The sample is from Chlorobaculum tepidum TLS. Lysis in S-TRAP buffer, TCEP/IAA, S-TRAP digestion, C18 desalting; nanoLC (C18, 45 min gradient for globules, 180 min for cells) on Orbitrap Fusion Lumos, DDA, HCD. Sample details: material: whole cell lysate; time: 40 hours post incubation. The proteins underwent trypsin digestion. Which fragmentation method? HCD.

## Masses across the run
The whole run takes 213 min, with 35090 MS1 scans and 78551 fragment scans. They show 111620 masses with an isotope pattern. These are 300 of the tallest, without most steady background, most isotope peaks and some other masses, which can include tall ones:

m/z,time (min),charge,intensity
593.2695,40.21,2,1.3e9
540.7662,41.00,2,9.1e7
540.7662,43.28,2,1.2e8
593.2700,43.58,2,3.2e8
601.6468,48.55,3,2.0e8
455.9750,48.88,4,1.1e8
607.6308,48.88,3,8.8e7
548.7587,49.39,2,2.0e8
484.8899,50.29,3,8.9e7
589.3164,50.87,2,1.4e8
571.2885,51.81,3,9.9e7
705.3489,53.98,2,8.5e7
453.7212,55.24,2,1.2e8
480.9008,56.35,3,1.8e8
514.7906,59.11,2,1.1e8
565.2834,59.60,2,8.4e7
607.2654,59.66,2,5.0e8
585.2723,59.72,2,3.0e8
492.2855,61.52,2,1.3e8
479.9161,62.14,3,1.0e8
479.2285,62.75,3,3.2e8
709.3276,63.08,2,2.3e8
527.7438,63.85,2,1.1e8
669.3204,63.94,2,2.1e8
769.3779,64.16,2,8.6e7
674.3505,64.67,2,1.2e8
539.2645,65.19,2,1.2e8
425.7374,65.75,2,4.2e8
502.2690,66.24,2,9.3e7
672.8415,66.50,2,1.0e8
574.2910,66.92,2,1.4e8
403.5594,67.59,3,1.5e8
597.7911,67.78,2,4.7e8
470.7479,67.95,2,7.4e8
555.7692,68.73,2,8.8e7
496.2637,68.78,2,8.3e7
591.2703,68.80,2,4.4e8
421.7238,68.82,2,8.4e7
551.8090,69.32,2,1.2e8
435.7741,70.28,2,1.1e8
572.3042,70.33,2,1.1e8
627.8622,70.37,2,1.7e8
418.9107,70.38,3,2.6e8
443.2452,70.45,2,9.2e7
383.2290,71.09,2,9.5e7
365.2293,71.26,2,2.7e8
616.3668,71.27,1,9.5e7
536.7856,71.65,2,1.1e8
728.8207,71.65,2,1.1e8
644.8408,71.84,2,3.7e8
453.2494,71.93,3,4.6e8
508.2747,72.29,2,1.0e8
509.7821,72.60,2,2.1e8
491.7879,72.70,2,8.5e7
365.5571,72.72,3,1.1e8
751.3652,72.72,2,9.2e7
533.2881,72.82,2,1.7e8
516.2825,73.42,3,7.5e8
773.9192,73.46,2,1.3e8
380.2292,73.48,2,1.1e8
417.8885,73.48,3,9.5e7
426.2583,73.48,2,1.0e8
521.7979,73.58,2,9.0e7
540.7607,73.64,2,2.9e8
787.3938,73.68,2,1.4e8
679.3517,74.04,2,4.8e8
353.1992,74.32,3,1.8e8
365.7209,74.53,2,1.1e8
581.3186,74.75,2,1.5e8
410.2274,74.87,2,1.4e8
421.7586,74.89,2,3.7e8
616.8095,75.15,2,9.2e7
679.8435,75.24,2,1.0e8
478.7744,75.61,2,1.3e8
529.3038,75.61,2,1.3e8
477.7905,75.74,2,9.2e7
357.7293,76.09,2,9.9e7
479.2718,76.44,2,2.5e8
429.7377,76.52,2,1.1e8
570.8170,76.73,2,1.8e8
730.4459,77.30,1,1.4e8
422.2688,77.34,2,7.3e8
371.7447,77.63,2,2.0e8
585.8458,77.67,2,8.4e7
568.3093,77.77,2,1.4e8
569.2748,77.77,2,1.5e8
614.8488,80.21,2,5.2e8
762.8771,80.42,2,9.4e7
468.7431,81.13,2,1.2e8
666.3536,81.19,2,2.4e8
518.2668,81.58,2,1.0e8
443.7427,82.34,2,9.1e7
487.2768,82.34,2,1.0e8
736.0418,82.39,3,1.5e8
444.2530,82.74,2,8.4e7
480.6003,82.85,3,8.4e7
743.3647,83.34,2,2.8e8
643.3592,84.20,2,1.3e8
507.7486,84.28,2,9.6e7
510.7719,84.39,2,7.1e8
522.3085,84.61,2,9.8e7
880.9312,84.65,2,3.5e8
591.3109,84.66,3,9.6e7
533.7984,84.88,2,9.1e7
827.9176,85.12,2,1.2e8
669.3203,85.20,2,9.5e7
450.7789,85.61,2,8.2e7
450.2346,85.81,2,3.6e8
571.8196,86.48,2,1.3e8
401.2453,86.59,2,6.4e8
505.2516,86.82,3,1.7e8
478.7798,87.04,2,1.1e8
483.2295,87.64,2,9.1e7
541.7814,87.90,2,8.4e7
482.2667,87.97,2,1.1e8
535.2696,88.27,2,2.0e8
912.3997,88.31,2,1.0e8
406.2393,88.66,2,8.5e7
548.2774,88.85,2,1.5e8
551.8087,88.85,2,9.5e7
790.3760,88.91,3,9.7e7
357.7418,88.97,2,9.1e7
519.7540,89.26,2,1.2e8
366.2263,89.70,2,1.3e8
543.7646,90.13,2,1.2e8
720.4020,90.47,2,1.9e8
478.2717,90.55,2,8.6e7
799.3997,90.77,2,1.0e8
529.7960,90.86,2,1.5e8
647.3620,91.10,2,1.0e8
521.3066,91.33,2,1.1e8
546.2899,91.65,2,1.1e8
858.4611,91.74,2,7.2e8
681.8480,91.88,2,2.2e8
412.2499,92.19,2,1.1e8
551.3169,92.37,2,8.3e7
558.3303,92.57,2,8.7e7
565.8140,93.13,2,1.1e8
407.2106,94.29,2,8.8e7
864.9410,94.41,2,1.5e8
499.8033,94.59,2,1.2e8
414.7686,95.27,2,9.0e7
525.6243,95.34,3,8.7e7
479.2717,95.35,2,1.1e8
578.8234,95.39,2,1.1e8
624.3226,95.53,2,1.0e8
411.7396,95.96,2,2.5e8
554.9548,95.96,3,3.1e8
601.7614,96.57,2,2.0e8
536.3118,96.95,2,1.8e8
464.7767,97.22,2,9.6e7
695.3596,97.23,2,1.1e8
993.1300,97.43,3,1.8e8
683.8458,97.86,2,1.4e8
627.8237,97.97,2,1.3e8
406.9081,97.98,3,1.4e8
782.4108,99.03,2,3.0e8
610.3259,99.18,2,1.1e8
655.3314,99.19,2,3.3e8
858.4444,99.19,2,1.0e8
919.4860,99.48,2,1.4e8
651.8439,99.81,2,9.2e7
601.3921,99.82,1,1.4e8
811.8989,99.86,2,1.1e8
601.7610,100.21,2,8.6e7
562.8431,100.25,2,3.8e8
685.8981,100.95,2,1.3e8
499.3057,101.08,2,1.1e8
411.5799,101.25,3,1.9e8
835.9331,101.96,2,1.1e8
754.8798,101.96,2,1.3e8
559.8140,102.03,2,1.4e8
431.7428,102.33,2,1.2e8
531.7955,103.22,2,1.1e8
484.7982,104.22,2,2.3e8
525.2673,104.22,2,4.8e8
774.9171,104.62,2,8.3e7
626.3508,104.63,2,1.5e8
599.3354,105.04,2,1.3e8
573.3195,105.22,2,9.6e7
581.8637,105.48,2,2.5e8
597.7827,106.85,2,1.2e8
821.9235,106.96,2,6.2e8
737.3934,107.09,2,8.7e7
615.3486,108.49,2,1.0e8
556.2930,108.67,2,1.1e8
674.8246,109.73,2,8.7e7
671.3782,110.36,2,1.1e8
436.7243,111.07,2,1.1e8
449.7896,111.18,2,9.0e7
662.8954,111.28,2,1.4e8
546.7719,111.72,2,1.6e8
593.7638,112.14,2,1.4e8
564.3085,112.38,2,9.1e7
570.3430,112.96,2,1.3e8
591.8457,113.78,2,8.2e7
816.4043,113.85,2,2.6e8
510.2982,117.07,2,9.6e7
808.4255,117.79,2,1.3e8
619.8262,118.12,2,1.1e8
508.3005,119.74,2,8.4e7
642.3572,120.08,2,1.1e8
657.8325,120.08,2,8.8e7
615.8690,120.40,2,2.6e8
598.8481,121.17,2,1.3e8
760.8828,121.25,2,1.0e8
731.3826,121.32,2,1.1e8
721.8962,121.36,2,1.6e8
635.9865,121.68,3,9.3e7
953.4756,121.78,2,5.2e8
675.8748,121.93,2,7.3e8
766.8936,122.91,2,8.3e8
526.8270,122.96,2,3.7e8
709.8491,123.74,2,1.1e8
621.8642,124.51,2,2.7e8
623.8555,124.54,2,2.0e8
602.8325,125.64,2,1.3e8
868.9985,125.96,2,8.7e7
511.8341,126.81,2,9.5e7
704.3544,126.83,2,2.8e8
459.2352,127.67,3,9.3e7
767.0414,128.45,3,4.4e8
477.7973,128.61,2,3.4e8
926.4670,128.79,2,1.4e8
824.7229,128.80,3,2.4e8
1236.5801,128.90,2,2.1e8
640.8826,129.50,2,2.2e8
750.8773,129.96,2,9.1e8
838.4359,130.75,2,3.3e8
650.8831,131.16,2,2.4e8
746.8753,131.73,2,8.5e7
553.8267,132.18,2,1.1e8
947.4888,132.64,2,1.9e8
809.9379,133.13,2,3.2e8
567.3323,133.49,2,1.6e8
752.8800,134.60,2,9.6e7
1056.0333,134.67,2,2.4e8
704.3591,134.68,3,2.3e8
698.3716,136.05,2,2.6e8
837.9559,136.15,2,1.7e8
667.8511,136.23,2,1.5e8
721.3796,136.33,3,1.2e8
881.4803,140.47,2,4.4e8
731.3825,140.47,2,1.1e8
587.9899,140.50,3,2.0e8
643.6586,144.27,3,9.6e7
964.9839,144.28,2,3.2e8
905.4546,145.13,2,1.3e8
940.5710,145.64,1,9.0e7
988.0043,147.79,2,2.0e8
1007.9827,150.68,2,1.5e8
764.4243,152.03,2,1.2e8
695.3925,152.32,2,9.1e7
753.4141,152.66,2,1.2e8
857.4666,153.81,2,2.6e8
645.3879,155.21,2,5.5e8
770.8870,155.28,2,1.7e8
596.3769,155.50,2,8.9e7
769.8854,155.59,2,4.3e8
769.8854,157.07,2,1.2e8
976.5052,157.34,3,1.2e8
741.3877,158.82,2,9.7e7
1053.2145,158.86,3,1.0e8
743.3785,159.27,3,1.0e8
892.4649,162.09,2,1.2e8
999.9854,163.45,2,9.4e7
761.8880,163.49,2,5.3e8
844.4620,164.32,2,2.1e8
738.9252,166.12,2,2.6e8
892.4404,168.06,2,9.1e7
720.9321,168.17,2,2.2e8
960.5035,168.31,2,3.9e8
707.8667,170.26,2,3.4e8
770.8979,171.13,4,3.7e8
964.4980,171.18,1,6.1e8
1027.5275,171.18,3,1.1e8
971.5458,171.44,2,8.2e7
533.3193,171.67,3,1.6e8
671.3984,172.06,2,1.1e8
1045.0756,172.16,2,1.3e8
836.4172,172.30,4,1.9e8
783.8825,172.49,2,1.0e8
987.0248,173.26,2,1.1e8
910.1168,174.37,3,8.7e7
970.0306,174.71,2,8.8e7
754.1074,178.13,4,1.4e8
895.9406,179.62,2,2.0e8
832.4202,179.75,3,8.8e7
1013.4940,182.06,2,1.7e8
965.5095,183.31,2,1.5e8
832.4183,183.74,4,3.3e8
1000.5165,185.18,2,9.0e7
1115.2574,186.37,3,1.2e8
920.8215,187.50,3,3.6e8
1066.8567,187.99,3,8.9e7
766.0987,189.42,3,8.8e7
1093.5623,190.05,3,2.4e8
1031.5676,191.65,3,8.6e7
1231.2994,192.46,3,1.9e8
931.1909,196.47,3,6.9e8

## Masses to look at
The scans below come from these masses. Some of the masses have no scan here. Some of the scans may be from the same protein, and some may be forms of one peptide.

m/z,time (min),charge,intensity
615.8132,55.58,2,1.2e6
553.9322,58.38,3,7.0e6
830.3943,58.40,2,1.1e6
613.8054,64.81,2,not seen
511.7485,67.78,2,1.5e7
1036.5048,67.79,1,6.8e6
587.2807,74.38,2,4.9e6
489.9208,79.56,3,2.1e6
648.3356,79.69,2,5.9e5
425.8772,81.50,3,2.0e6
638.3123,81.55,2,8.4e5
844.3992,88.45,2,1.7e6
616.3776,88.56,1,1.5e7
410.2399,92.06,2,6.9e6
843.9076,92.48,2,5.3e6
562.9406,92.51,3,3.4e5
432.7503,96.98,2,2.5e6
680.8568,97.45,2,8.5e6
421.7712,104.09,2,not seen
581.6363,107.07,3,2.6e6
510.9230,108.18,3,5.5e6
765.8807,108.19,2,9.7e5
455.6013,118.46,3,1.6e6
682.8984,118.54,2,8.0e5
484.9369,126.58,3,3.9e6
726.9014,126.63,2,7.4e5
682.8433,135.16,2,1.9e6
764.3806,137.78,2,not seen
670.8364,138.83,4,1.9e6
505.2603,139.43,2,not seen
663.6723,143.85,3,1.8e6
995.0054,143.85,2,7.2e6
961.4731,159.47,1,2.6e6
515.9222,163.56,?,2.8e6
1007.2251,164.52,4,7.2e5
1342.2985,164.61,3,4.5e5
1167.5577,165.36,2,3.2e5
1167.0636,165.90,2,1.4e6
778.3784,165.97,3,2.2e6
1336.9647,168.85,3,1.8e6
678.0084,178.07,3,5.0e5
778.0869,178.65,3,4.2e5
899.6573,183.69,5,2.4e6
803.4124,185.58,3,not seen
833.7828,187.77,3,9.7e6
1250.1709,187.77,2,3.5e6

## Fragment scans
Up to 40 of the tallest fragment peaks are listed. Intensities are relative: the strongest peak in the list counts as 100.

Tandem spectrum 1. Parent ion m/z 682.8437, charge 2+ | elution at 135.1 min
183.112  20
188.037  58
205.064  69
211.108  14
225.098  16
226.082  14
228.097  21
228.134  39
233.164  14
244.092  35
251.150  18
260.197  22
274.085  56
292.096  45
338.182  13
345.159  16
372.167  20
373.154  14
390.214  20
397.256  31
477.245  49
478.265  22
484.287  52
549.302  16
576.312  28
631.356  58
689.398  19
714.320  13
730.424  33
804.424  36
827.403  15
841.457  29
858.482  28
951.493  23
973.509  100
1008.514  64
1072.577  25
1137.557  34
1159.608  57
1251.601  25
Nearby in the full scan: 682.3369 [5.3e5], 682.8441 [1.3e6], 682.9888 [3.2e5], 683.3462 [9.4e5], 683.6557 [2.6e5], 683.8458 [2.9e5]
Potential peptides:
  INEGFDLVSGWK (almost certain, 99%)
From: Glycosyl transferase (CT0317, Q8KFK9)
Ions assigned:
211.108 b2-NH3+
228.134 b2+
390.214 y3+
477.245 y4+
576.312 y5+
689.398 y6+
804.424 y7+
951.493 y8+
1008.514 y9+
1137.557 y10+
1251.601 y11+

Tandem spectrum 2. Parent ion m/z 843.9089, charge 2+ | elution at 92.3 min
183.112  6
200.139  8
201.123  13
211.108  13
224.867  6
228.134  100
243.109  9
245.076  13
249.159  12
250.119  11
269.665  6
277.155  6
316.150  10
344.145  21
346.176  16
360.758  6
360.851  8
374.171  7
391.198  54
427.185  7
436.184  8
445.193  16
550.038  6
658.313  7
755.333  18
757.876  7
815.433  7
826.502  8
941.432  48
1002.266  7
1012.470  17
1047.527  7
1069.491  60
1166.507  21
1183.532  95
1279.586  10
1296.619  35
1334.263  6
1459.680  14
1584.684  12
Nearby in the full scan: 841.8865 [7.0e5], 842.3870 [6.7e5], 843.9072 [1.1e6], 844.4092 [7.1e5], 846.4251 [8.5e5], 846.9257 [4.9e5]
Potential peptides:
  INYLNGAVSGTGSYDR (highly likely, 90%)
From: Amine oxidase domain-containing protein (CT1357, Q8KCQ6)
Ions assigned:
200.139 a2+
211.108 b2-NH3+
228.134 b2+
243.109 int NGA
249.159 int YL-CO
277.155 int YL
374.171 b3-NH3+
391.198 b3+
436.184 y3-NH3+
658.313 b6-NH3+
755.333 y7+
941.432 y9+
1012.470 y10+
1069.491 y11+
1166.507 y12-NH3+
1183.532 y12+
1279.586 y13-NH3+
1296.619 y13+
1459.680 y14+

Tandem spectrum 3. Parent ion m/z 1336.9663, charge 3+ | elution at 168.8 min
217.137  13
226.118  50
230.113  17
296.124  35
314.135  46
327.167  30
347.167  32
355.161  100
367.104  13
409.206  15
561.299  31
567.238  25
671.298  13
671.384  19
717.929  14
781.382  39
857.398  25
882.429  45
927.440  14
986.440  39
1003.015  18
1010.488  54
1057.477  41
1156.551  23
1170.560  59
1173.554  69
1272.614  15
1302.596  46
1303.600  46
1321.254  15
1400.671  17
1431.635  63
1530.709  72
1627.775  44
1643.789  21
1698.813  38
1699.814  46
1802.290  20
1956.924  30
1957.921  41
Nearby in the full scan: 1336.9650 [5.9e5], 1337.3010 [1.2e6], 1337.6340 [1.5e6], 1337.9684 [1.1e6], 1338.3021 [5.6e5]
Potential peptides:
  MLDVNFHEAITQIDAPGAEPDTIVEEYQTGYTLGDR (highly likely, 90%)
From: Protein GrpE (grpE, Q8KCD7)
Ions assigned:
217.137 a2+
226.118 int APG
230.113 int TQ
296.124 int PDT-H2O
314.135 int PDT
347.167 y3+
355.161 int PGAE
561.299 y5+
567.238 int PGAEPD
781.382 y7+
857.398 b7+
882.429 y8+
986.440 b8+
1010.488 y9+
1057.477 b9+
1170.560 b10+
1173.554 y10+
1302.596 y11+
1303.600 y11+ 13C
1431.635 y12+
1530.709 y13+
1627.775 b14+
1643.789 y14+
1698.813 b15+
1699.814 b15+ 13C
1956.924 y17+
1957.921 y17+ 13C

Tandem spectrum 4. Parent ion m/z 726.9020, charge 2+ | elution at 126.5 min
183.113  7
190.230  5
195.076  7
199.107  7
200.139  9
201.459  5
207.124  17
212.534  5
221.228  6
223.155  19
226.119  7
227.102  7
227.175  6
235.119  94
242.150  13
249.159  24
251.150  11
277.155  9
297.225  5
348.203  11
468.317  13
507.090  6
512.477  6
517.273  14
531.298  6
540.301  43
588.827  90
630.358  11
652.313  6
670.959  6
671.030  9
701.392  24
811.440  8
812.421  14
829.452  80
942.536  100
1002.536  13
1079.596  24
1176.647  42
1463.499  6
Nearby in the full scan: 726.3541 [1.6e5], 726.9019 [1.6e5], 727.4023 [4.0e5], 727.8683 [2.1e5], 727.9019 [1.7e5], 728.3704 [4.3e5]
Potential peptides:
  LYPHIQAILNDR (almost certain, 99%)
From: Amine oxidase domain-containing protein (CT1357, Q8KCQ6)
Ions assigned:
207.124 int PH-CO
223.155 int HI-CO
227.175 int IL
235.119 int PH
242.150 int IQ
249.159 a2+
251.150 int HI
277.155 b2+
348.203 int PHI
517.273 y4+
531.298 y9-H2O++
540.301 y9++
588.827 y10++
630.358 y5+
701.392 y6+
811.440 y7-H2O+
812.421 y7-NH3+
829.452 y7+
942.536 y8+
1079.596 y9+
1176.647 y10+

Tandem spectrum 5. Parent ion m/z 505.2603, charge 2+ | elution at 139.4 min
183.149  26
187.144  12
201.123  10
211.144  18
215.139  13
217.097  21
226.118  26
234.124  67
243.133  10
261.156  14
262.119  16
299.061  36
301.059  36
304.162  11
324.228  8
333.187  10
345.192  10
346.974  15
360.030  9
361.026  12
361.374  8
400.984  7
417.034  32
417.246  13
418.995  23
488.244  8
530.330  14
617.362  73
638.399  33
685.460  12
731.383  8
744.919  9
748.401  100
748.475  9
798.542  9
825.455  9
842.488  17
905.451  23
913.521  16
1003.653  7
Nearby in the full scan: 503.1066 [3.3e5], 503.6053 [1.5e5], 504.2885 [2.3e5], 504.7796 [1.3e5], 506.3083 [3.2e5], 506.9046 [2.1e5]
Potential peptides:
  NFMSLLER (almost certain, 99%)
From: Protein GrpE (grpE, Q8KCD7)
Ions assigned:
234.124 a2+
262.119 b2+
304.162 y2+
417.246 y3+
530.330 y4+
617.362 y5+
731.383 y6-NH3+
748.401 y6+

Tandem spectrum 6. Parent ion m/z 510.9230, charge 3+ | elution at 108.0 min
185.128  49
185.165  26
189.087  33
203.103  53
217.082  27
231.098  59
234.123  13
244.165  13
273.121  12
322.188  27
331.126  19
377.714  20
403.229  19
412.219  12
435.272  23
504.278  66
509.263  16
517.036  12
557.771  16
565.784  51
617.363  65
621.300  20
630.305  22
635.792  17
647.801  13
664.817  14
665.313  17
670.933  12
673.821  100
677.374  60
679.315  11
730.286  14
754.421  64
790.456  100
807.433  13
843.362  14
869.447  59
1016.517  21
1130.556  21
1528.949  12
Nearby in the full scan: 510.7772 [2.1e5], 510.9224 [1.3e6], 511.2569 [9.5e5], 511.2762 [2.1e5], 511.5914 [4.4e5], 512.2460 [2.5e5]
Potential peptides:
  ALSENFDHLTLDR (almost certain, 99%)
From: Amine oxidase domain-containing protein (CT1357, Q8KCQ6)
Ions assigned:
185.128 b2+
189.087 int SE-CO
217.082 int SE
244.165 a3+
273.121 y2-NH3+
331.126 int SEN
377.714 y6++
403.229 y3+
504.278 y4+
565.784 y9++
617.363 y5+
630.305 y10++
664.817 y11-H2O++
665.313 y11-NH3++
673.821 y11++
754.421 y6+
869.447 y7+
1016.517 y8+
1130.556 y9+

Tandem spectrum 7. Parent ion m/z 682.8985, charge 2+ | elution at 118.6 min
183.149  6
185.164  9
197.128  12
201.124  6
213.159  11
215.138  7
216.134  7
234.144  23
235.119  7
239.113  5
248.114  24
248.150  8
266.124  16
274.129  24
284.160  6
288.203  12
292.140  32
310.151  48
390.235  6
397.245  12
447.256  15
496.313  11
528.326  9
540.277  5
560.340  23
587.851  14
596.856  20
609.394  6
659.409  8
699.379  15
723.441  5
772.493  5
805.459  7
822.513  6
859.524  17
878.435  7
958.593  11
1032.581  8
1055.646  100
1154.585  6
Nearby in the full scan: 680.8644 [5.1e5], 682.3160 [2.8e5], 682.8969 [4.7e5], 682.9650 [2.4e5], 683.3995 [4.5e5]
Potential peptides:
  ATHPVSLVLGGVSK (almost certain, 99%)
From: Hydrogenase/sulfur reductase, alpha subunit (hydA, Q8KB95)
Ions assigned:
185.164 int LV-CO
197.128 int PV
201.124 int SL
213.159 int LV
216.134 y2-H2O+
234.144 y2+
235.119 int HP
239.113 int TH
284.160 int PVS
292.140 b3-H2O+
310.151 b3+
390.235 y4+
397.245 int PVSL
447.256 y5+
496.313 int PVSLV
528.326 y11++
560.340 y6+
587.851 y12-H2O++
596.856 y12++
609.394 int PVSLVL
659.409 y7+
772.493 y8+
805.459 b8+
859.524 y9+
958.593 y10+
1032.581 b11+
1055.646 y11+

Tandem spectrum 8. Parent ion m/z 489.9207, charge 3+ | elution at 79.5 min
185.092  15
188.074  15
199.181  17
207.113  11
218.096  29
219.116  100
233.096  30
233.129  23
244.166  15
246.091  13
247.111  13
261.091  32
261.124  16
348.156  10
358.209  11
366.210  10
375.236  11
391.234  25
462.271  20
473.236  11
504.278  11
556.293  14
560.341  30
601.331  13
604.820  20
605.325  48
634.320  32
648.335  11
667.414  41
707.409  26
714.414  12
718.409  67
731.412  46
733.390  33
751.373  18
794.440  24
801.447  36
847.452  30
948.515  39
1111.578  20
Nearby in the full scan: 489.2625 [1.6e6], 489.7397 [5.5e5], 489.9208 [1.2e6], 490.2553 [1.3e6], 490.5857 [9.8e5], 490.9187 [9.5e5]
Potential peptides:
  TASPYFSIKDNPK (almost certain, 99%)
From: Amine oxidase domain-containing protein (CT1357, Q8KCQ6)
Ions assigned:
244.166 y2+
348.156 int SPY
358.209 y3+
473.236 y4+
556.293 y9++
601.331 y5+
604.820 y10++
648.335 y11++
714.414 y6+
801.447 y7+
948.515 y8+
1111.578 y9+

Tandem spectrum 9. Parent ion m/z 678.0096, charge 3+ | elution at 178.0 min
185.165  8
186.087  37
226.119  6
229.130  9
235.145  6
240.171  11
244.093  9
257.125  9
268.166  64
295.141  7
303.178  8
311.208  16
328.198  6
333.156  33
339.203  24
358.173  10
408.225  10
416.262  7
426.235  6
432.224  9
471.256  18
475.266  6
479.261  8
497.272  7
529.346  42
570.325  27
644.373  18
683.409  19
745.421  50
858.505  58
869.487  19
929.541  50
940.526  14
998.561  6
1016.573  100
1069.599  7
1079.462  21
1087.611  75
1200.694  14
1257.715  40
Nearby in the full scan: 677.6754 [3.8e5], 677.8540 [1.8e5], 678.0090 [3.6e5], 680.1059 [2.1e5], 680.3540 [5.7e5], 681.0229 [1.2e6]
Potential peptides: not identified

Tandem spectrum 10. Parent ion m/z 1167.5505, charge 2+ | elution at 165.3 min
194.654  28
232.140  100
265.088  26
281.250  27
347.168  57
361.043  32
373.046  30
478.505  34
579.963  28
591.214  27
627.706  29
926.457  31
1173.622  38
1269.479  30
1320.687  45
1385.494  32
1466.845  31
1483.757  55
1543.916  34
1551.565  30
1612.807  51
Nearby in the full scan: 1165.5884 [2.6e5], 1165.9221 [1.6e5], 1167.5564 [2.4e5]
Potential peptides:
  AYGDPAFEYFGINTSQLIN(deam)GR (highly likely, 90%)
From: Amine oxidase domain-containing protein (CT1357, Q8KCQ6)
Ions assigned:
232.140 y2+
347.168 y3+
1173.622 y11+
1320.687 y12+
1483.757 y13+
1612.807 y14+

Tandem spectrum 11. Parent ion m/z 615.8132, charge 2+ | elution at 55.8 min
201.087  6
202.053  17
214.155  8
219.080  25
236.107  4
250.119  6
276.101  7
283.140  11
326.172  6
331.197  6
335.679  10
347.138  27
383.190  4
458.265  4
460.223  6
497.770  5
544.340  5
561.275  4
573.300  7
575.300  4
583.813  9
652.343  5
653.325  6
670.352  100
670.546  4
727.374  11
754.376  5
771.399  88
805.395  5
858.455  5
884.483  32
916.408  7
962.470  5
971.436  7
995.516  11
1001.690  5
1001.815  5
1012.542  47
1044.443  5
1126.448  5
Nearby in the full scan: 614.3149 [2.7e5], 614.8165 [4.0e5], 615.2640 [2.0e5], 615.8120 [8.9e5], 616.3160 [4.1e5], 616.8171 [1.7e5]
Potential peptides:
  AM(ox)QITPPETAR (almost certain, 99%)
From: Hydrogenase/sulfur reductase, alpha subunit (hydA, Q8KB95)
Ions assigned:
219.080 b2+
276.101 int M(ox)Q
283.140 b3-CH4SO+
335.679 y6++
347.138 b3+
460.223 b4+
497.770 y9-H2O++
561.275 b5+
573.300 y5+
583.813 parent-CH4SO++
652.343 y6-H2O+
653.325 y6-NH3+
670.352 y6+
754.376 y7-NH3+
771.399 y7+
884.483 y8+
995.516 y9-NH3+
1012.542 y9+

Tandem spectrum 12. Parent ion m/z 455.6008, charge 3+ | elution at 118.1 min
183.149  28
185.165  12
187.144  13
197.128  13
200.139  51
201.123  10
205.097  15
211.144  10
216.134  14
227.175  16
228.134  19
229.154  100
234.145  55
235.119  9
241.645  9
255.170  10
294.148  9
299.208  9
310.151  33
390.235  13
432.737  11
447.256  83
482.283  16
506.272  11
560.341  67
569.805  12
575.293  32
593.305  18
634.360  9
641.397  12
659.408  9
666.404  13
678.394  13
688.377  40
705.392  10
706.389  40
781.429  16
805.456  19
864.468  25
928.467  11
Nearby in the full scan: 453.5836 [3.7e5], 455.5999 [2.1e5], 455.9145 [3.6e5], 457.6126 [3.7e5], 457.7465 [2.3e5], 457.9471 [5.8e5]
The same neutral mass as scan 7, at another charge. The peaks in common include that scan's b3+, b8+, y2+, y4+, y5+, y6+ and y7+.
Potential peptides:
  ATHPVSLVLGGVSK (almost certain, 99%)
From: Hydrogenase/sulfur reductase, alpha subunit (hydA, Q8KB95)
Ions assigned:
197.128 int PV
201.123 int SL
216.134 y2-H2O+
228.134 int LGG
234.145 y2+
235.119 int HP
310.151 b3+
390.235 y4+
447.256 y5+
506.272 b5+
560.341 y6+
575.293 b6-H2O+
593.305 b6+
641.397 y7-H2O+
659.408 y7+
678.394 a7+
688.377 b7-H2O+
706.389 b7+
805.456 b8+

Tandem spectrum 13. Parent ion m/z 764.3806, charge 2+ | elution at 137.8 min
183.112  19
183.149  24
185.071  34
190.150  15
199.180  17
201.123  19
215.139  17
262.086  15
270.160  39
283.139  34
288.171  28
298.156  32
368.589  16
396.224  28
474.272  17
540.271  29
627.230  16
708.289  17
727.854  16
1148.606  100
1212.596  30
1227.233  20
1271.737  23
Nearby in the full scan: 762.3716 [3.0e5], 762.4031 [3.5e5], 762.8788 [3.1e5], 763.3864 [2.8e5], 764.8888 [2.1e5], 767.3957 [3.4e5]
Potential peptides: unassigned

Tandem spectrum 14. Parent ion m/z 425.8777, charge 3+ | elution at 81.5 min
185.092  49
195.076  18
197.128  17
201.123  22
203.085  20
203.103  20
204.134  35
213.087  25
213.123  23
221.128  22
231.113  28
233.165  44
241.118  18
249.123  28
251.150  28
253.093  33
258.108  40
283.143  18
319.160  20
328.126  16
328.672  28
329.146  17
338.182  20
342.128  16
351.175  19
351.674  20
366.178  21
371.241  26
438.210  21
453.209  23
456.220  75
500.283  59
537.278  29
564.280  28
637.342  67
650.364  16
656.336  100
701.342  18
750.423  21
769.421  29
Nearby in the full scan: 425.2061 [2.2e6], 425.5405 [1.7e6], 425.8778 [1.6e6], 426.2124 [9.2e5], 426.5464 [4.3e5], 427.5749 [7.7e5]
Potential peptides:
  ETEFISLHDGK (almost certain, 99%)
From: Hydrogenase/sulfur reductase, alpha subunit (hydA, Q8KB95)
Ions assigned:
203.103 a2+
204.134 y2+
213.087 b2-H2O+
319.160 y3+
328.672 y6++
338.182 int SLH
342.128 b3-H2O+
366.178 int LHD
438.210 y4-H2O+
453.209 int SLHD
456.220 y4+
656.336 y6+
769.421 y7+

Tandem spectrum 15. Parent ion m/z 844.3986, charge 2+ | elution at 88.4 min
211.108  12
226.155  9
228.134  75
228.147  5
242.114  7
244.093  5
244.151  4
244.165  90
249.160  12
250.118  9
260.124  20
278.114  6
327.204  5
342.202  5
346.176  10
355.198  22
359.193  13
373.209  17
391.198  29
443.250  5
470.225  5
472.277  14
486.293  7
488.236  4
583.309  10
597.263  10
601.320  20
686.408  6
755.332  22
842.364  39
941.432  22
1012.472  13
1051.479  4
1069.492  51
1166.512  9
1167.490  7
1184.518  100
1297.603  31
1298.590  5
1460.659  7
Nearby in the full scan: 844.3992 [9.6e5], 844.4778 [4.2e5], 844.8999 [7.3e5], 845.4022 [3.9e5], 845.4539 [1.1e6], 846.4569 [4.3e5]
Relative to scan 2, this peptide measures about 0.98 Da heavier. Shared peaks include scan 2's b2+, b3+, y7+, y9+, y10+ and y11+. Shifted by that mass: scan 2's y12+ to 1184.518, y13+ to 1297.603, y14+ to 1460.659.
Potential peptides:
  INYLN(deam)GAVSGTGSYDR (almost certain, 99%)
From: Amine oxidase domain-containing protein (CT1357, Q8KCQ6)
Ions assigned:
211.108 b2-NH3+
228.134 b2+
244.093 int N(deam)GA
250.118 int NY-CO
278.114 int NY
391.198 b3+
597.263 y5+
755.332 y7+
842.364 y8+
941.432 y9+
1012.472 y10+
1051.479 y11-H2O+
1069.492 y11+
1166.512 y12-H2O+
1167.490 y12-NH3+
1184.518 y12+
1297.603 y13+
1460.659 y14+

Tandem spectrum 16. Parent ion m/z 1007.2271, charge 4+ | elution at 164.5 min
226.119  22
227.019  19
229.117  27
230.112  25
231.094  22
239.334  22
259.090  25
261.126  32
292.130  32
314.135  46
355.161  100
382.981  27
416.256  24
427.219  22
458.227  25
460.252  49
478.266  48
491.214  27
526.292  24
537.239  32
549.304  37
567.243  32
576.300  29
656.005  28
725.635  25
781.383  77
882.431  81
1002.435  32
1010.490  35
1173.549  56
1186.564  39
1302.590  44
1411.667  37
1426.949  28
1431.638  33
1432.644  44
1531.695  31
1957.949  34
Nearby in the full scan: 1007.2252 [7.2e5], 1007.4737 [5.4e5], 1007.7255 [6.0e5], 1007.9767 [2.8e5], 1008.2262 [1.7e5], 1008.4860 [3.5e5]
Potential peptides:
  M(ox)LDVNFHEAITQIDAPGAEPDTIVEEYQTGYTLGDR with an M+1 precursor (highly likely, 90%)
From: Protein GrpE (grpE, Q8KCD7)
Ions assigned:
226.119 int APG
261.126 b2+
314.135 int PDT
355.161 int PGAE
427.219 int PDTI
458.227 int TQID
460.252 y4+
537.239 b9++
567.243 int PGAEPD
781.383 y7+
882.431 y8+
1002.435 b8+
1010.490 y9+
1173.549 y10+
1186.564 b10+
1302.590 y11+
1431.638 y12+
1432.644 y12+ 13C

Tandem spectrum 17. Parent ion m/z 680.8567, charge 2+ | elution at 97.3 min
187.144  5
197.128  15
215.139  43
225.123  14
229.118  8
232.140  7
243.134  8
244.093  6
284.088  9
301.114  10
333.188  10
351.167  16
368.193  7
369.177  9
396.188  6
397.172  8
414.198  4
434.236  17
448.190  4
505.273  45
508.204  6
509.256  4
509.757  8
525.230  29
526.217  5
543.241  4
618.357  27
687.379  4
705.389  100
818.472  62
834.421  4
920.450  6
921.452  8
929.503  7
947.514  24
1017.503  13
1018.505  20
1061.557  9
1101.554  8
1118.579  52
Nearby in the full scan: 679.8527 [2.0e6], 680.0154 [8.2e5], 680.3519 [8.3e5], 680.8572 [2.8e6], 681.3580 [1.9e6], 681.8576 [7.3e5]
Potential peptides:
  ELGNELSIATTGR (almost certain, 99%)
From: Hydrogenase/sulfur reductase, alpha subunit (hydA, Q8KB95)
Ions assigned:
215.139 a2+
225.123 b2-H2O+
232.140 y2+
243.134 b2+
244.093 int NE
301.114 int GNE
333.188 y3+
396.188 b4-H2O+
397.172 b4-NH3+
414.198 b4+
434.236 y4+
505.273 y5+
525.230 b5-H2O+
526.217 b5-NH3+
543.241 b5+
618.357 y6+
687.379 y7-H2O+
705.389 y7+
818.472 y8+
929.503 y9-H2O+
947.514 y9+
1061.557 y10+
1101.554 y11-NH3+
1118.579 y11+

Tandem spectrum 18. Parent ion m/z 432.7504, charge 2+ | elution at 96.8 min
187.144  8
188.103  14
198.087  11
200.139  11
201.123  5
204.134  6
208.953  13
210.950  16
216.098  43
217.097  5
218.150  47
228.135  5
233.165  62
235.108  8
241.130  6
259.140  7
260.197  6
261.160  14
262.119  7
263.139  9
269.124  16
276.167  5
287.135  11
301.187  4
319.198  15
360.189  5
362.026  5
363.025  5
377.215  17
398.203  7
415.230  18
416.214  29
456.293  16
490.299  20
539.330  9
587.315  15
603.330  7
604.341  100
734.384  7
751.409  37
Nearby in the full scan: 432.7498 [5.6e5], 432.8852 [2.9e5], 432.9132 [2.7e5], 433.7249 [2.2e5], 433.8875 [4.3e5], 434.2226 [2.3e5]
Potential peptides:
  LFNLTTR (almost certain, 99%)
From: Glycosyl transferase (CT0317, Q8KFK9)
Ions assigned:
200.139 int NL-CO
228.135 int NL
233.165 a2+
259.140 y2-NH3+
261.160 b2+
262.119 int FN
276.167 y2+
360.189 y3-NH3+
377.215 y3+
490.299 y4+
587.315 y5-NH3+
604.341 y5+
734.384 y6-NH3+
751.409 y6+

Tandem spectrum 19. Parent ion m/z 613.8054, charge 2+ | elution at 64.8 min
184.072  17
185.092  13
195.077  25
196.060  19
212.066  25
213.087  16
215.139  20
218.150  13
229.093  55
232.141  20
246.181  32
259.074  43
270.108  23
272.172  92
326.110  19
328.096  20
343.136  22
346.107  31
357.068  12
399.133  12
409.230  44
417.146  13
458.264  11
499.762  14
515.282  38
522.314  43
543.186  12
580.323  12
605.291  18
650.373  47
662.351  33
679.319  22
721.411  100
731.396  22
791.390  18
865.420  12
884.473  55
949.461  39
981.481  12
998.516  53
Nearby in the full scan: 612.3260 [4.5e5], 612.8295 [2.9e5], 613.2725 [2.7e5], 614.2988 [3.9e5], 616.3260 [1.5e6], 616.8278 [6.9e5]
Potential peptides:
  NNNYAQLHPR (almost certain, 99%)
From: Hydrogenase/sulfur reductase, alpha subunit (hydA, Q8KB95)
Ions assigned:
212.066 b2-NH3+
229.093 b2+
272.172 y2+
326.110 b3-NH3+
343.136 b3+
409.230 y3+
499.762 y8++
522.314 y4+
605.291 parent-NH3++
650.373 y5+
721.411 y6+
884.473 y7+
981.481 y8-NH3+
998.516 y8+

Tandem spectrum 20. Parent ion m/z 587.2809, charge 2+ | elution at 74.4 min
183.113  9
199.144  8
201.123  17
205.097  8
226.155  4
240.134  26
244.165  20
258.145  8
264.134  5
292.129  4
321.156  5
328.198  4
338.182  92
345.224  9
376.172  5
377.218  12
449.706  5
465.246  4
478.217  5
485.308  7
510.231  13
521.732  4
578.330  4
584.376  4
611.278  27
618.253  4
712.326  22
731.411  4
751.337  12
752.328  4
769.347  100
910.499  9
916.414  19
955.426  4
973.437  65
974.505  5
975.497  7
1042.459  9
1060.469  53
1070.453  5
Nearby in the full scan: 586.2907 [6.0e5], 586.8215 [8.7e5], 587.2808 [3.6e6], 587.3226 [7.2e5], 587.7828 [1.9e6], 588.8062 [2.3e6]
Potential peptides:
  LSGFGTTGDYR (almost certain, 99%)
From: Amine oxidase domain-containing protein (CT1357, Q8KCQ6)
Ions assigned:
183.113 b2-H2O+
201.123 b2+
205.097 int GF
240.134 b3-H2O+
258.145 b3+
292.129 int SGF
321.156 y2-NH3+
338.182 y2+
376.172 y7-H2O++
449.706 y8-H2O++
478.217 y9-H2O++
510.231 y4+
521.732 y10-H2O++
611.278 y5+
712.326 y6+
751.337 y7-H2O+
752.328 y7-NH3+
769.347 y7+
916.414 y8+
955.426 y9-H2O+
973.437 y9+
1042.459 y10-H2O+
1060.469 y10+

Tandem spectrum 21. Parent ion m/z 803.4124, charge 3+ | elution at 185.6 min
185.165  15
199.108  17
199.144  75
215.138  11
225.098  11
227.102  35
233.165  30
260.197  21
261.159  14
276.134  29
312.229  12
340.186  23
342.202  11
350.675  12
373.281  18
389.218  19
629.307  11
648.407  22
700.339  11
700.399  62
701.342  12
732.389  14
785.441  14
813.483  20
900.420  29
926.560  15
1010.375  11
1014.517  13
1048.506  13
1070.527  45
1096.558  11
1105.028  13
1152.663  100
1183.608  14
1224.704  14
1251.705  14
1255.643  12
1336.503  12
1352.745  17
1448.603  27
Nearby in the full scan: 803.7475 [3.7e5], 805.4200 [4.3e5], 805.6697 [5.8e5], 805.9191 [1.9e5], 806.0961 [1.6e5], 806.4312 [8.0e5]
Potential peptides:
  VVLFNDDDHTFDEVIFQIIK with an M+1 precursor (highly likely, 90%)
From: Adaptor protein ClpS core domain-containing protein (CT2237, Q8KAC6)
Ions assigned:
199.144 b2+
260.197 y2+
312.229 b3+
342.202 int EVI
373.281 y3+
389.218 int IFQ
648.407 y5+
1048.506 y17++
1251.705 y10+
1352.745 y11+

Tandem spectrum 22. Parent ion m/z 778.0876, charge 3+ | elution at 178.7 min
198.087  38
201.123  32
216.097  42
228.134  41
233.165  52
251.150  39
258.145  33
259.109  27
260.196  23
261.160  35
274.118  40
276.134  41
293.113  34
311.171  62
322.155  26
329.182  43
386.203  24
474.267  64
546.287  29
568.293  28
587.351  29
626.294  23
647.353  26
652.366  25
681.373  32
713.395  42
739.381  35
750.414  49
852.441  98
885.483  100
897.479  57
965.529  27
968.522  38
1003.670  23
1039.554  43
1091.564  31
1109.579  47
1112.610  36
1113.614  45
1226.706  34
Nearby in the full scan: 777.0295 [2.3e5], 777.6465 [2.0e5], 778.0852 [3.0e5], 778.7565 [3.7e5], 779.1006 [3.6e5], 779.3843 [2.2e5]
Potential peptides:
  M(ox)HVAIIGGGISGIAAAFYLAQQK (almost certain, 99%)
From: Amine oxidase domain-containing protein (CT1357, Q8KCQ6)
Ions assigned:
201.123 int IS
228.134 int IGG
258.145 y2-NH3+
329.182 int SGIA
386.203 y3-NH3+
474.267 y4+
546.287 b12-H2O++
568.293 b5+
587.351 y5+
647.353 b14++
681.373 b6+
750.414 y6+
852.441 b9+
897.479 y7+
965.529 b10+
968.522 y8+
1039.554 y9+
1091.564 b12-H2O+
1109.579 b12+

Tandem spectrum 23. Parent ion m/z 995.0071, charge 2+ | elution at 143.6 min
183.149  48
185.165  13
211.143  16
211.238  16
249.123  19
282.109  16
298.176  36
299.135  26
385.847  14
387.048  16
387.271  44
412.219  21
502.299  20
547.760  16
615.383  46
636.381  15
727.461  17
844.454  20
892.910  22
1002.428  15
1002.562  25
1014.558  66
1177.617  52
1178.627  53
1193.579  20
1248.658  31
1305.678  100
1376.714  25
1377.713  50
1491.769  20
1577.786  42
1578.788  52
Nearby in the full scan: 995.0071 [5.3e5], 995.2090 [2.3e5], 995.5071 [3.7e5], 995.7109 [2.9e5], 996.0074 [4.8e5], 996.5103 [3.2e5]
Potential peptides:
  NSPLSNAGAYGLNDLDIVR (almost certain, 99%)
From: Amine oxidase domain-containing protein (CT1357, Q8KCQ6)
Ions assigned:
183.149 int PL-CO
211.143 int PL
282.109 b3-NH3+
298.176 int SPL
299.135 b3+
387.271 y3+
412.219 b4+
502.299 y4+
615.383 y5+
844.454 y7+
1014.558 y9+
1177.617 y10+
1178.627 y10+ 13C
1248.658 y11+
1305.678 y12+
1376.714 y13+
1577.786 y15+
1578.788 y15+ 13C

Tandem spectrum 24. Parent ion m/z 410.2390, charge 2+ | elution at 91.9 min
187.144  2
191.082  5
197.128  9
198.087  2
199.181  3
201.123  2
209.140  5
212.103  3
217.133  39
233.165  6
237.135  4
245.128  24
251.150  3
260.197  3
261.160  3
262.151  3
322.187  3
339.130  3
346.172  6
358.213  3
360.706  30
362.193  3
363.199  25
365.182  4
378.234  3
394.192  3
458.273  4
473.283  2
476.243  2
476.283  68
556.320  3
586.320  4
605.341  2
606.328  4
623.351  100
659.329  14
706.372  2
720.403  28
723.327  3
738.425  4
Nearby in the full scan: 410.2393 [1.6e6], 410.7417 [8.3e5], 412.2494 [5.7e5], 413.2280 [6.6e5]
Potential peptides:
  VPFLTSR (almost certain, 99%)
From: Hydrogenase/sulfur reductase, alpha subunit (hydA, Q8KB95)
Ions assigned:
197.128 b2+
217.133 int PF-CO
233.165 int FL-CO
245.128 int PF
261.160 int FL
262.151 y2+
346.172 y3-NH3+
358.213 int PFL
360.706 y6++
363.199 y3+
458.273 y4-H2O+
476.283 y4+
605.341 y5-H2O+
606.328 y5-NH3+
623.351 y5+
720.403 y6+

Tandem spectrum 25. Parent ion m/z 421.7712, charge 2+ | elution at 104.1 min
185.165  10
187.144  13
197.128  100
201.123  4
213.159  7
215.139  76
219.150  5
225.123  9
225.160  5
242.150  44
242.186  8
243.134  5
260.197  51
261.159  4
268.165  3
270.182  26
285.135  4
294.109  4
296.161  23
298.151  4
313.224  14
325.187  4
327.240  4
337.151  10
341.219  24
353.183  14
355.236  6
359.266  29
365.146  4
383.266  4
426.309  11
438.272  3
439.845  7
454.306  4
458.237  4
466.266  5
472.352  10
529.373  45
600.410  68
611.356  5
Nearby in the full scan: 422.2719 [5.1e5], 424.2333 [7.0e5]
Potential peptides:
  EIAGLVLK (almost certain, 99%)
From: Glycosyl transferase (CT0317, Q8KFK9)
Ions assigned:
185.165 int LV-CO
213.159 int LV
215.139 a2+
225.123 b2-H2O+
242.150 int IAG
242.186 y2-H2O+
243.134 b2+
260.197 y2+
270.182 int GLV
296.161 b3-H2O+
341.219 int AGLV
353.183 b4-H2O+
355.236 int IAGL
359.266 y3+
383.266 int GLVL
466.266 b5-H2O+
472.352 y4+
529.373 y5+
600.410 y6+

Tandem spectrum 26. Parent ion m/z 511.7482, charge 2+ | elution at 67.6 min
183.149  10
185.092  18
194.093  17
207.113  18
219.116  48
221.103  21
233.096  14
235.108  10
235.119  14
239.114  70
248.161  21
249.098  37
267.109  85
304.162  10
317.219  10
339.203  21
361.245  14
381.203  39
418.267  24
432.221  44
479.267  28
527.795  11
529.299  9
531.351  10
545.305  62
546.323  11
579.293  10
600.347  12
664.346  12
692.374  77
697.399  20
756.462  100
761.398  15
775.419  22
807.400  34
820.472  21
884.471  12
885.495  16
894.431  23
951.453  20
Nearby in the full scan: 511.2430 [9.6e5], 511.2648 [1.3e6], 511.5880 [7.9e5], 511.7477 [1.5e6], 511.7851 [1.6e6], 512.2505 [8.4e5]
Potential peptides:
  AGSDFLQER (almost certain, 99%)
From: Amine oxidase domain-containing protein (CT1357, Q8KCQ6)
Ions assigned:
304.162 y2+
432.221 y3+
545.305 y4+
692.374 y5+
807.400 y6+
894.431 y7+
951.453 y8+

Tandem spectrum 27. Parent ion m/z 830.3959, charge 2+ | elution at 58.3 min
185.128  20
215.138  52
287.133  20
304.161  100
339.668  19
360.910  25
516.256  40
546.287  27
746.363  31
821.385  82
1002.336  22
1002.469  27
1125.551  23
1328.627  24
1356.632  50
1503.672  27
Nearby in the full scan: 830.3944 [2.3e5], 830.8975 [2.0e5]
Potential peptides:
  EIQEEERAELEER (highly likely, 90%)
From: DNA-directed RNA polymerase subunit omega (CT0248, Q8KFS4)
Ions assigned:
215.138 a2+
287.133 y2-NH3+
304.161 y2+
516.256 y8++
546.287 y4+
746.363 y6+
821.385 parent-H2O++
1328.627 a11+
1356.632 b11+

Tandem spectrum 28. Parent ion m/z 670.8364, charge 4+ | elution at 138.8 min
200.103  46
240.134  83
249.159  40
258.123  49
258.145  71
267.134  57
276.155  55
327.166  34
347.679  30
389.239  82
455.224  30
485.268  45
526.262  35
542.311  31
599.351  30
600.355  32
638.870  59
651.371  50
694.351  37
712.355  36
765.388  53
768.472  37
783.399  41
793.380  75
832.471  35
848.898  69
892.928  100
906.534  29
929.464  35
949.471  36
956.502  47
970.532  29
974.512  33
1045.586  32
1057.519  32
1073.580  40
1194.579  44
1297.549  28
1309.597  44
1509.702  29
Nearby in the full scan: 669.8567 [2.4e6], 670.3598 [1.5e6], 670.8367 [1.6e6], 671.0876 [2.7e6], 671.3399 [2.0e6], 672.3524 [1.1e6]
Potential peptides:
  EKPTQQALAQYLDHQYDYVLEK (almost certain, 99%)
From: DNA-directed RNA polymerase subunit omega (CT0248, Q8KFS4)
Ions assigned:
200.103 int QA
240.134 b2-H2O+
258.145 b2+
276.155 y2+
327.166 int PTQ
347.679 b6-H2O++
389.239 y3+
455.224 int PTQQ
526.262 int PTQQA
651.371 y5+
694.351 b6-H2O+
765.388 b7-H2O+
783.399 b7+
793.380 y12++
848.898 y13-NH3++
892.928 y14++
929.464 y7+
949.471 y15++
1057.519 y8+
1194.579 y9+
1309.597 y10+

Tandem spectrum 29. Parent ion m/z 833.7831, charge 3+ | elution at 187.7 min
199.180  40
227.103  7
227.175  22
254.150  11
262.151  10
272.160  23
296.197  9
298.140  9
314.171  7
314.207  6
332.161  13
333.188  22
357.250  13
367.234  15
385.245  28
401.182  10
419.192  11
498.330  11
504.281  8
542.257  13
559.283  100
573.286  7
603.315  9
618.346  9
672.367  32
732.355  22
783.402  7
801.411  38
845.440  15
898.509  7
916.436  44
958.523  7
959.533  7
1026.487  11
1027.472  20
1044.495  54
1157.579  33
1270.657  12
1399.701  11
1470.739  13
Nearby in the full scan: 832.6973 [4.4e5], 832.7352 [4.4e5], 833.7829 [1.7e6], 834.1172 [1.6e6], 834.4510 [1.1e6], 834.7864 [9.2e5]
Potential peptides:
  IISALPAYSLAELLQDELPEASR (almost certain, 99%)
From: Amine oxidase domain-containing protein (CT1357, Q8KCQ6)
Ions assigned:
199.180 a2+
227.103 int PE
227.175 b2+
254.150 int ISA-H2O
262.151 y2+
272.160 int ISA
296.197 b3-H2O+
298.140 int PEA
314.171 int LAE
314.207 b3+
332.161 int PAY
333.188 y3+
357.250 a4+
367.234 b4-H2O+
385.245 b4+
419.192 int PAYS
498.330 b5+
542.257 y5-NH3+
559.283 y5+
603.315 int PAYSLA
672.367 y6+
783.402 y7-H2O+
801.411 y7+
898.509 b9-H2O+
916.436 y8+
1026.487 y9-H2O+
1027.472 y9-NH3+
1044.495 y9+
1157.579 y10+
1270.657 y11+
1399.701 y12+
1470.739 y13+

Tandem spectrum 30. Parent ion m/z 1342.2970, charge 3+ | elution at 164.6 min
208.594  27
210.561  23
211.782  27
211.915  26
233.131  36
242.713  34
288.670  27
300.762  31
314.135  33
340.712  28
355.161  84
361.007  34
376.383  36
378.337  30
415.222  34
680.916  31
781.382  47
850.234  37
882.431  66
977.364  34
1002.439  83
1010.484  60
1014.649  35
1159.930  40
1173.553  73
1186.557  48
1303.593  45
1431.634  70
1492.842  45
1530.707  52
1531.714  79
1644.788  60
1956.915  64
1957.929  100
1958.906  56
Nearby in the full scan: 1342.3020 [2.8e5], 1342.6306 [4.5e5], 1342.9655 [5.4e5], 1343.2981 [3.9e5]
Compared with scan 3, this peptide measures about 15.99 Da heavier. Recurring here: scan 3's y7+, y8+, y9+, y10+, y12+, y13+ and y17+. Moved by the same mass: scan 3's b8+ to 1002.439, b10+ to 1186.557.
Potential peptides:
  M(ox)LDVNFHEAITQIDAPGAEPDTIVEEYQTGYTLGDR (highly likely, 90%)
From: Protein GrpE (grpE, Q8KCD7)
Ions assigned:
233.131 a2+
314.135 int PDT
355.161 int PGAE
415.222 int EAIT
781.382 y7+
882.431 y8+
1002.439 b8+
1010.484 y9+
1173.553 y10+
1186.557 b10+
1431.634 y12+
1530.707 y13+
1531.714 y13+ 13C
1956.915 y17+
1957.929 y17+ 13C

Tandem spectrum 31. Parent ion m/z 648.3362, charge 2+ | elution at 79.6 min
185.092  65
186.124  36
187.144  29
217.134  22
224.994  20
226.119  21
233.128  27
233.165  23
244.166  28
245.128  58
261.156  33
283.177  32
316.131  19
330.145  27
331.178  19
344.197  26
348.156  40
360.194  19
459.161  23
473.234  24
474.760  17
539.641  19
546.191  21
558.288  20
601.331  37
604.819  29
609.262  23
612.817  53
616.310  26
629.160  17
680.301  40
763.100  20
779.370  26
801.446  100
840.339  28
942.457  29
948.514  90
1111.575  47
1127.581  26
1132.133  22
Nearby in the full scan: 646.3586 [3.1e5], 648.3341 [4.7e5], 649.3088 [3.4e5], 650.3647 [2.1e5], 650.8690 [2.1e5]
Compared with scan 8, the neutral mass is about 172.08 Da lighter. Shared peaks include that scan's y2+, y4+, y5+, y7+, y8+, y9+ and y10++.
Potential peptides:
  SPYFSIKDNPK (almost certain, 99%)
From: Amine oxidase domain-containing protein (CT1357, Q8KCQ6)
Ions assigned:
185.092 b2+
244.166 y2+
330.145 b3-H2O+
348.156 b3+
473.234 y4+
474.760 y8++
601.331 y5+
604.819 y10++
801.446 y7+
948.514 y8+
1111.575 y9+

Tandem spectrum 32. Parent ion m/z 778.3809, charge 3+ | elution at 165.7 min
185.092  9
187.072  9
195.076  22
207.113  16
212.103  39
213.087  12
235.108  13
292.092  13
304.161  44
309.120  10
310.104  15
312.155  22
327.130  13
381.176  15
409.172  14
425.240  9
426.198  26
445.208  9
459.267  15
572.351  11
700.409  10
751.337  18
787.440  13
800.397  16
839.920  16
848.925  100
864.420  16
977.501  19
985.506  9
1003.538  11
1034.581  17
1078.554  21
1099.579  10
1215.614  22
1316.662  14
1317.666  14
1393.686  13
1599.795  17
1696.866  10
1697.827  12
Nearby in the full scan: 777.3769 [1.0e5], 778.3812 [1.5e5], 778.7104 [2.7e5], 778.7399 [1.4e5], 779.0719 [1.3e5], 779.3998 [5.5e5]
Potential peptides:
  AYGDPAFEYFGINTSQLINGR (highly likely, 90%)
From: Amine oxidase domain-containing protein (CT1357, Q8KCQ6)
Ions assigned:
207.113 a2+
235.108 b2+
459.267 y4+
572.351 y5+
700.409 y6+
787.440 y7+
985.506 y9-NH3+
Looks chimeric with: NPDVIVPPWTHTLLFQGDER, 3+, precursor 778.73. Ions: b2+ 212.103, y2+ 304.161, b3+ 327.130, b4+ 426.198, y6+ 751.337, y7+ 864.420, y8+ 977.501, y9+ 1078.554, y10+ 1215.614, y11+ 1316.662, y13+ 1599.795

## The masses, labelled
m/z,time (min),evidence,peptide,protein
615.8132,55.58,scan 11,AM(ox)QITPPETAR,hydA
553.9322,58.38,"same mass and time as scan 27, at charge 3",EIQEEERAELEER,DNA-directed RNA polymerase subunit omega (Q8KFS4)
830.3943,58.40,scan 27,EIQEEERAELEER,DNA-directed RNA polymerase subunit omega (Q8KFS4)
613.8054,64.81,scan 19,NNNYAQLHPR,hydA
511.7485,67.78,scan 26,AGSDFLQER,Amine oxidase domain-containing protein (Q8KCQ6)
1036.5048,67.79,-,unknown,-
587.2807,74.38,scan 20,LSGFGTTGDYR,Amine oxidase domain-containing protein (Q8KCQ6)
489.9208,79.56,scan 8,TASPYFSIKDNPK,Amine oxidase domain-containing protein (Q8KCQ6)
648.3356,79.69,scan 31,SPYFSIKDNPK,Amine oxidase domain-containing protein (Q8KCQ6)
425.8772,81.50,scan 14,ETEFISLHDGK,hydA
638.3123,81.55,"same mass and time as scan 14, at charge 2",ETEFISLHDGK,hydA
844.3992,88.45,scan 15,INYLN(deam)GAVSGTGSYDR,Amine oxidase domain-containing protein (Q8KCQ6)
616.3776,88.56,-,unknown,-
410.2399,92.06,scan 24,VPFLTSR,hydA
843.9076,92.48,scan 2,INYLNGAVSGTGSYDR,Amine oxidase domain-containing protein (Q8KCQ6)
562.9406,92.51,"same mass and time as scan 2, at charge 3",INYLNGAVSGTGSYDR,Amine oxidase domain-containing protein (Q8KCQ6)
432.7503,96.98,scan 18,LFNLTTR,Glycosyl transferase (Q8KFK9)
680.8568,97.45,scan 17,ELGNELSIATTGR,hydA
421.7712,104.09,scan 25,EIAGLVLK,Glycosyl transferase (Q8KFK9)
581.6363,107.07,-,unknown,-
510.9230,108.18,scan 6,ALSENFDHLTLDR,Amine oxidase domain-containing protein (Q8KCQ6)
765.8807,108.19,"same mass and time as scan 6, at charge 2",ALSENFDHLTLDR,Amine oxidase domain-containing protein (Q8KCQ6)
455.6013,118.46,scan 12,ATHPVSLVLGGVSK,hydA
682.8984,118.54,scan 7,ATHPVSLVLGGVSK,hydA
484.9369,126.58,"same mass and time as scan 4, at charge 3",LYPHIQAILNDR,Amine oxidase domain-containing protein (Q8KCQ6)
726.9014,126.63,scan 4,LYPHIQAILNDR,Amine oxidase domain-containing protein (Q8KCQ6)
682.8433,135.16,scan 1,INEGFDLVSGWK,Glycosyl transferase (Q8KFK9)
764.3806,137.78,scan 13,unknown,-
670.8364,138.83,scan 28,EKPTQQALAQYLDHQYDYVLEK,DNA-directed RNA polymerase subunit omega (Q8KFS4)
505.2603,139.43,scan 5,NFMSLLER,grpE
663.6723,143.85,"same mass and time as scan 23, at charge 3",NSPLSNAGAYGLNDLDIVR,Amine oxidase domain-containing protein (Q8KCQ6)
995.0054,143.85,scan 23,NSPLSNAGAYGLNDLDIVR,Amine oxidase domain-containing protein (Q8KCQ6)
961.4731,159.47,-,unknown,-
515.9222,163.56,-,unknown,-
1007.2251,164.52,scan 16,M(ox)LDVNFHEAITQIDAPGAEPDTIVEEYQTGYTLGDR with an M+1 precursor,grpE
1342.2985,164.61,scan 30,M(ox)LDVNFHEAITQIDAPGAEPDTIVEEYQTGYTLGDR,grpE
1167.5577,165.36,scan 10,AYGDPAFEYFGINTSQLIN(deam)GR,Amine oxidase domain-containing protein (Q8KCQ6)
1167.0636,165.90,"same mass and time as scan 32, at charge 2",AYGDPAFEYFGINTSQLINGR,Amine oxidase domain-containing protein (Q8KCQ6)
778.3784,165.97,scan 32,AYGDPAFEYFGINTSQLINGR,Amine oxidase domain-containing protein (Q8KCQ6)
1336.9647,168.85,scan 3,MLDVNFHEAITQIDAPGAEPDTIVEEYQTGYTLGDR,grpE
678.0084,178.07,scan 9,unknown,-
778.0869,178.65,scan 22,M(ox)HVAIIGGGISGIAAAFYLAQQK,Amine oxidase domain-containing protein (Q8KCQ6)
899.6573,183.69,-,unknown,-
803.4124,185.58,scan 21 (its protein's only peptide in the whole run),VVLFNDDDHTFDEVIFQIIK with an M+1 precursor,Adaptor protein ClpS core domain-containing protein (Q8KAC6) (rests on one peptide)
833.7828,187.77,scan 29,IISALPAYSLAELLQDELPEASR,Amine oxidase domain-containing protein (Q8KCQ6)
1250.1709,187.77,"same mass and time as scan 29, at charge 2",IISALPAYSLAELLQDELPEASR,Amine oxidase domain-containing protein (Q8KCQ6)

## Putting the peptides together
- Scans 1, 18 and 25: 3 peptides of Glycosyl transferase (CT0317, Q8KFK9). These scans cover residues 110-129 and 144-150 of its 328 residues.
- Scans 2, 4, 6, 8, 10, 15, 20, 22, 23, 26, 29, 31 and 32: 11 peptides of Amine oxidase domain-containing protein (CT1357, Q8KCQ6). These scans cover residues 1-23, 39-47, 69-89, 119-130, 142-154, 240-278, 312-330, 358-370 and 403-413 of its 437 residues.
- Scans 3, 5, 16 and 30: 2 peptides of Protein GrpE (grpE, Q8KCD7). These scans cover residues 129-136 and 148-183 of its 194 residues.
- Scans 7, 11, 12, 14, 17, 19 and 24: 6 peptides of Hydrogenase/sulfur reductase, alpha subunit (hydA, Q8KB95). These scans cover residues 56-62, 82-92, 144-170, 209-219 and 274-283 of its 424 residues.
- Scans 27 and 28: 2 peptides of DNA-directed RNA polymerase subunit omega (CT0248, Q8KFS4). These scans cover residues 31-43 and 78-99 of its 117 residues.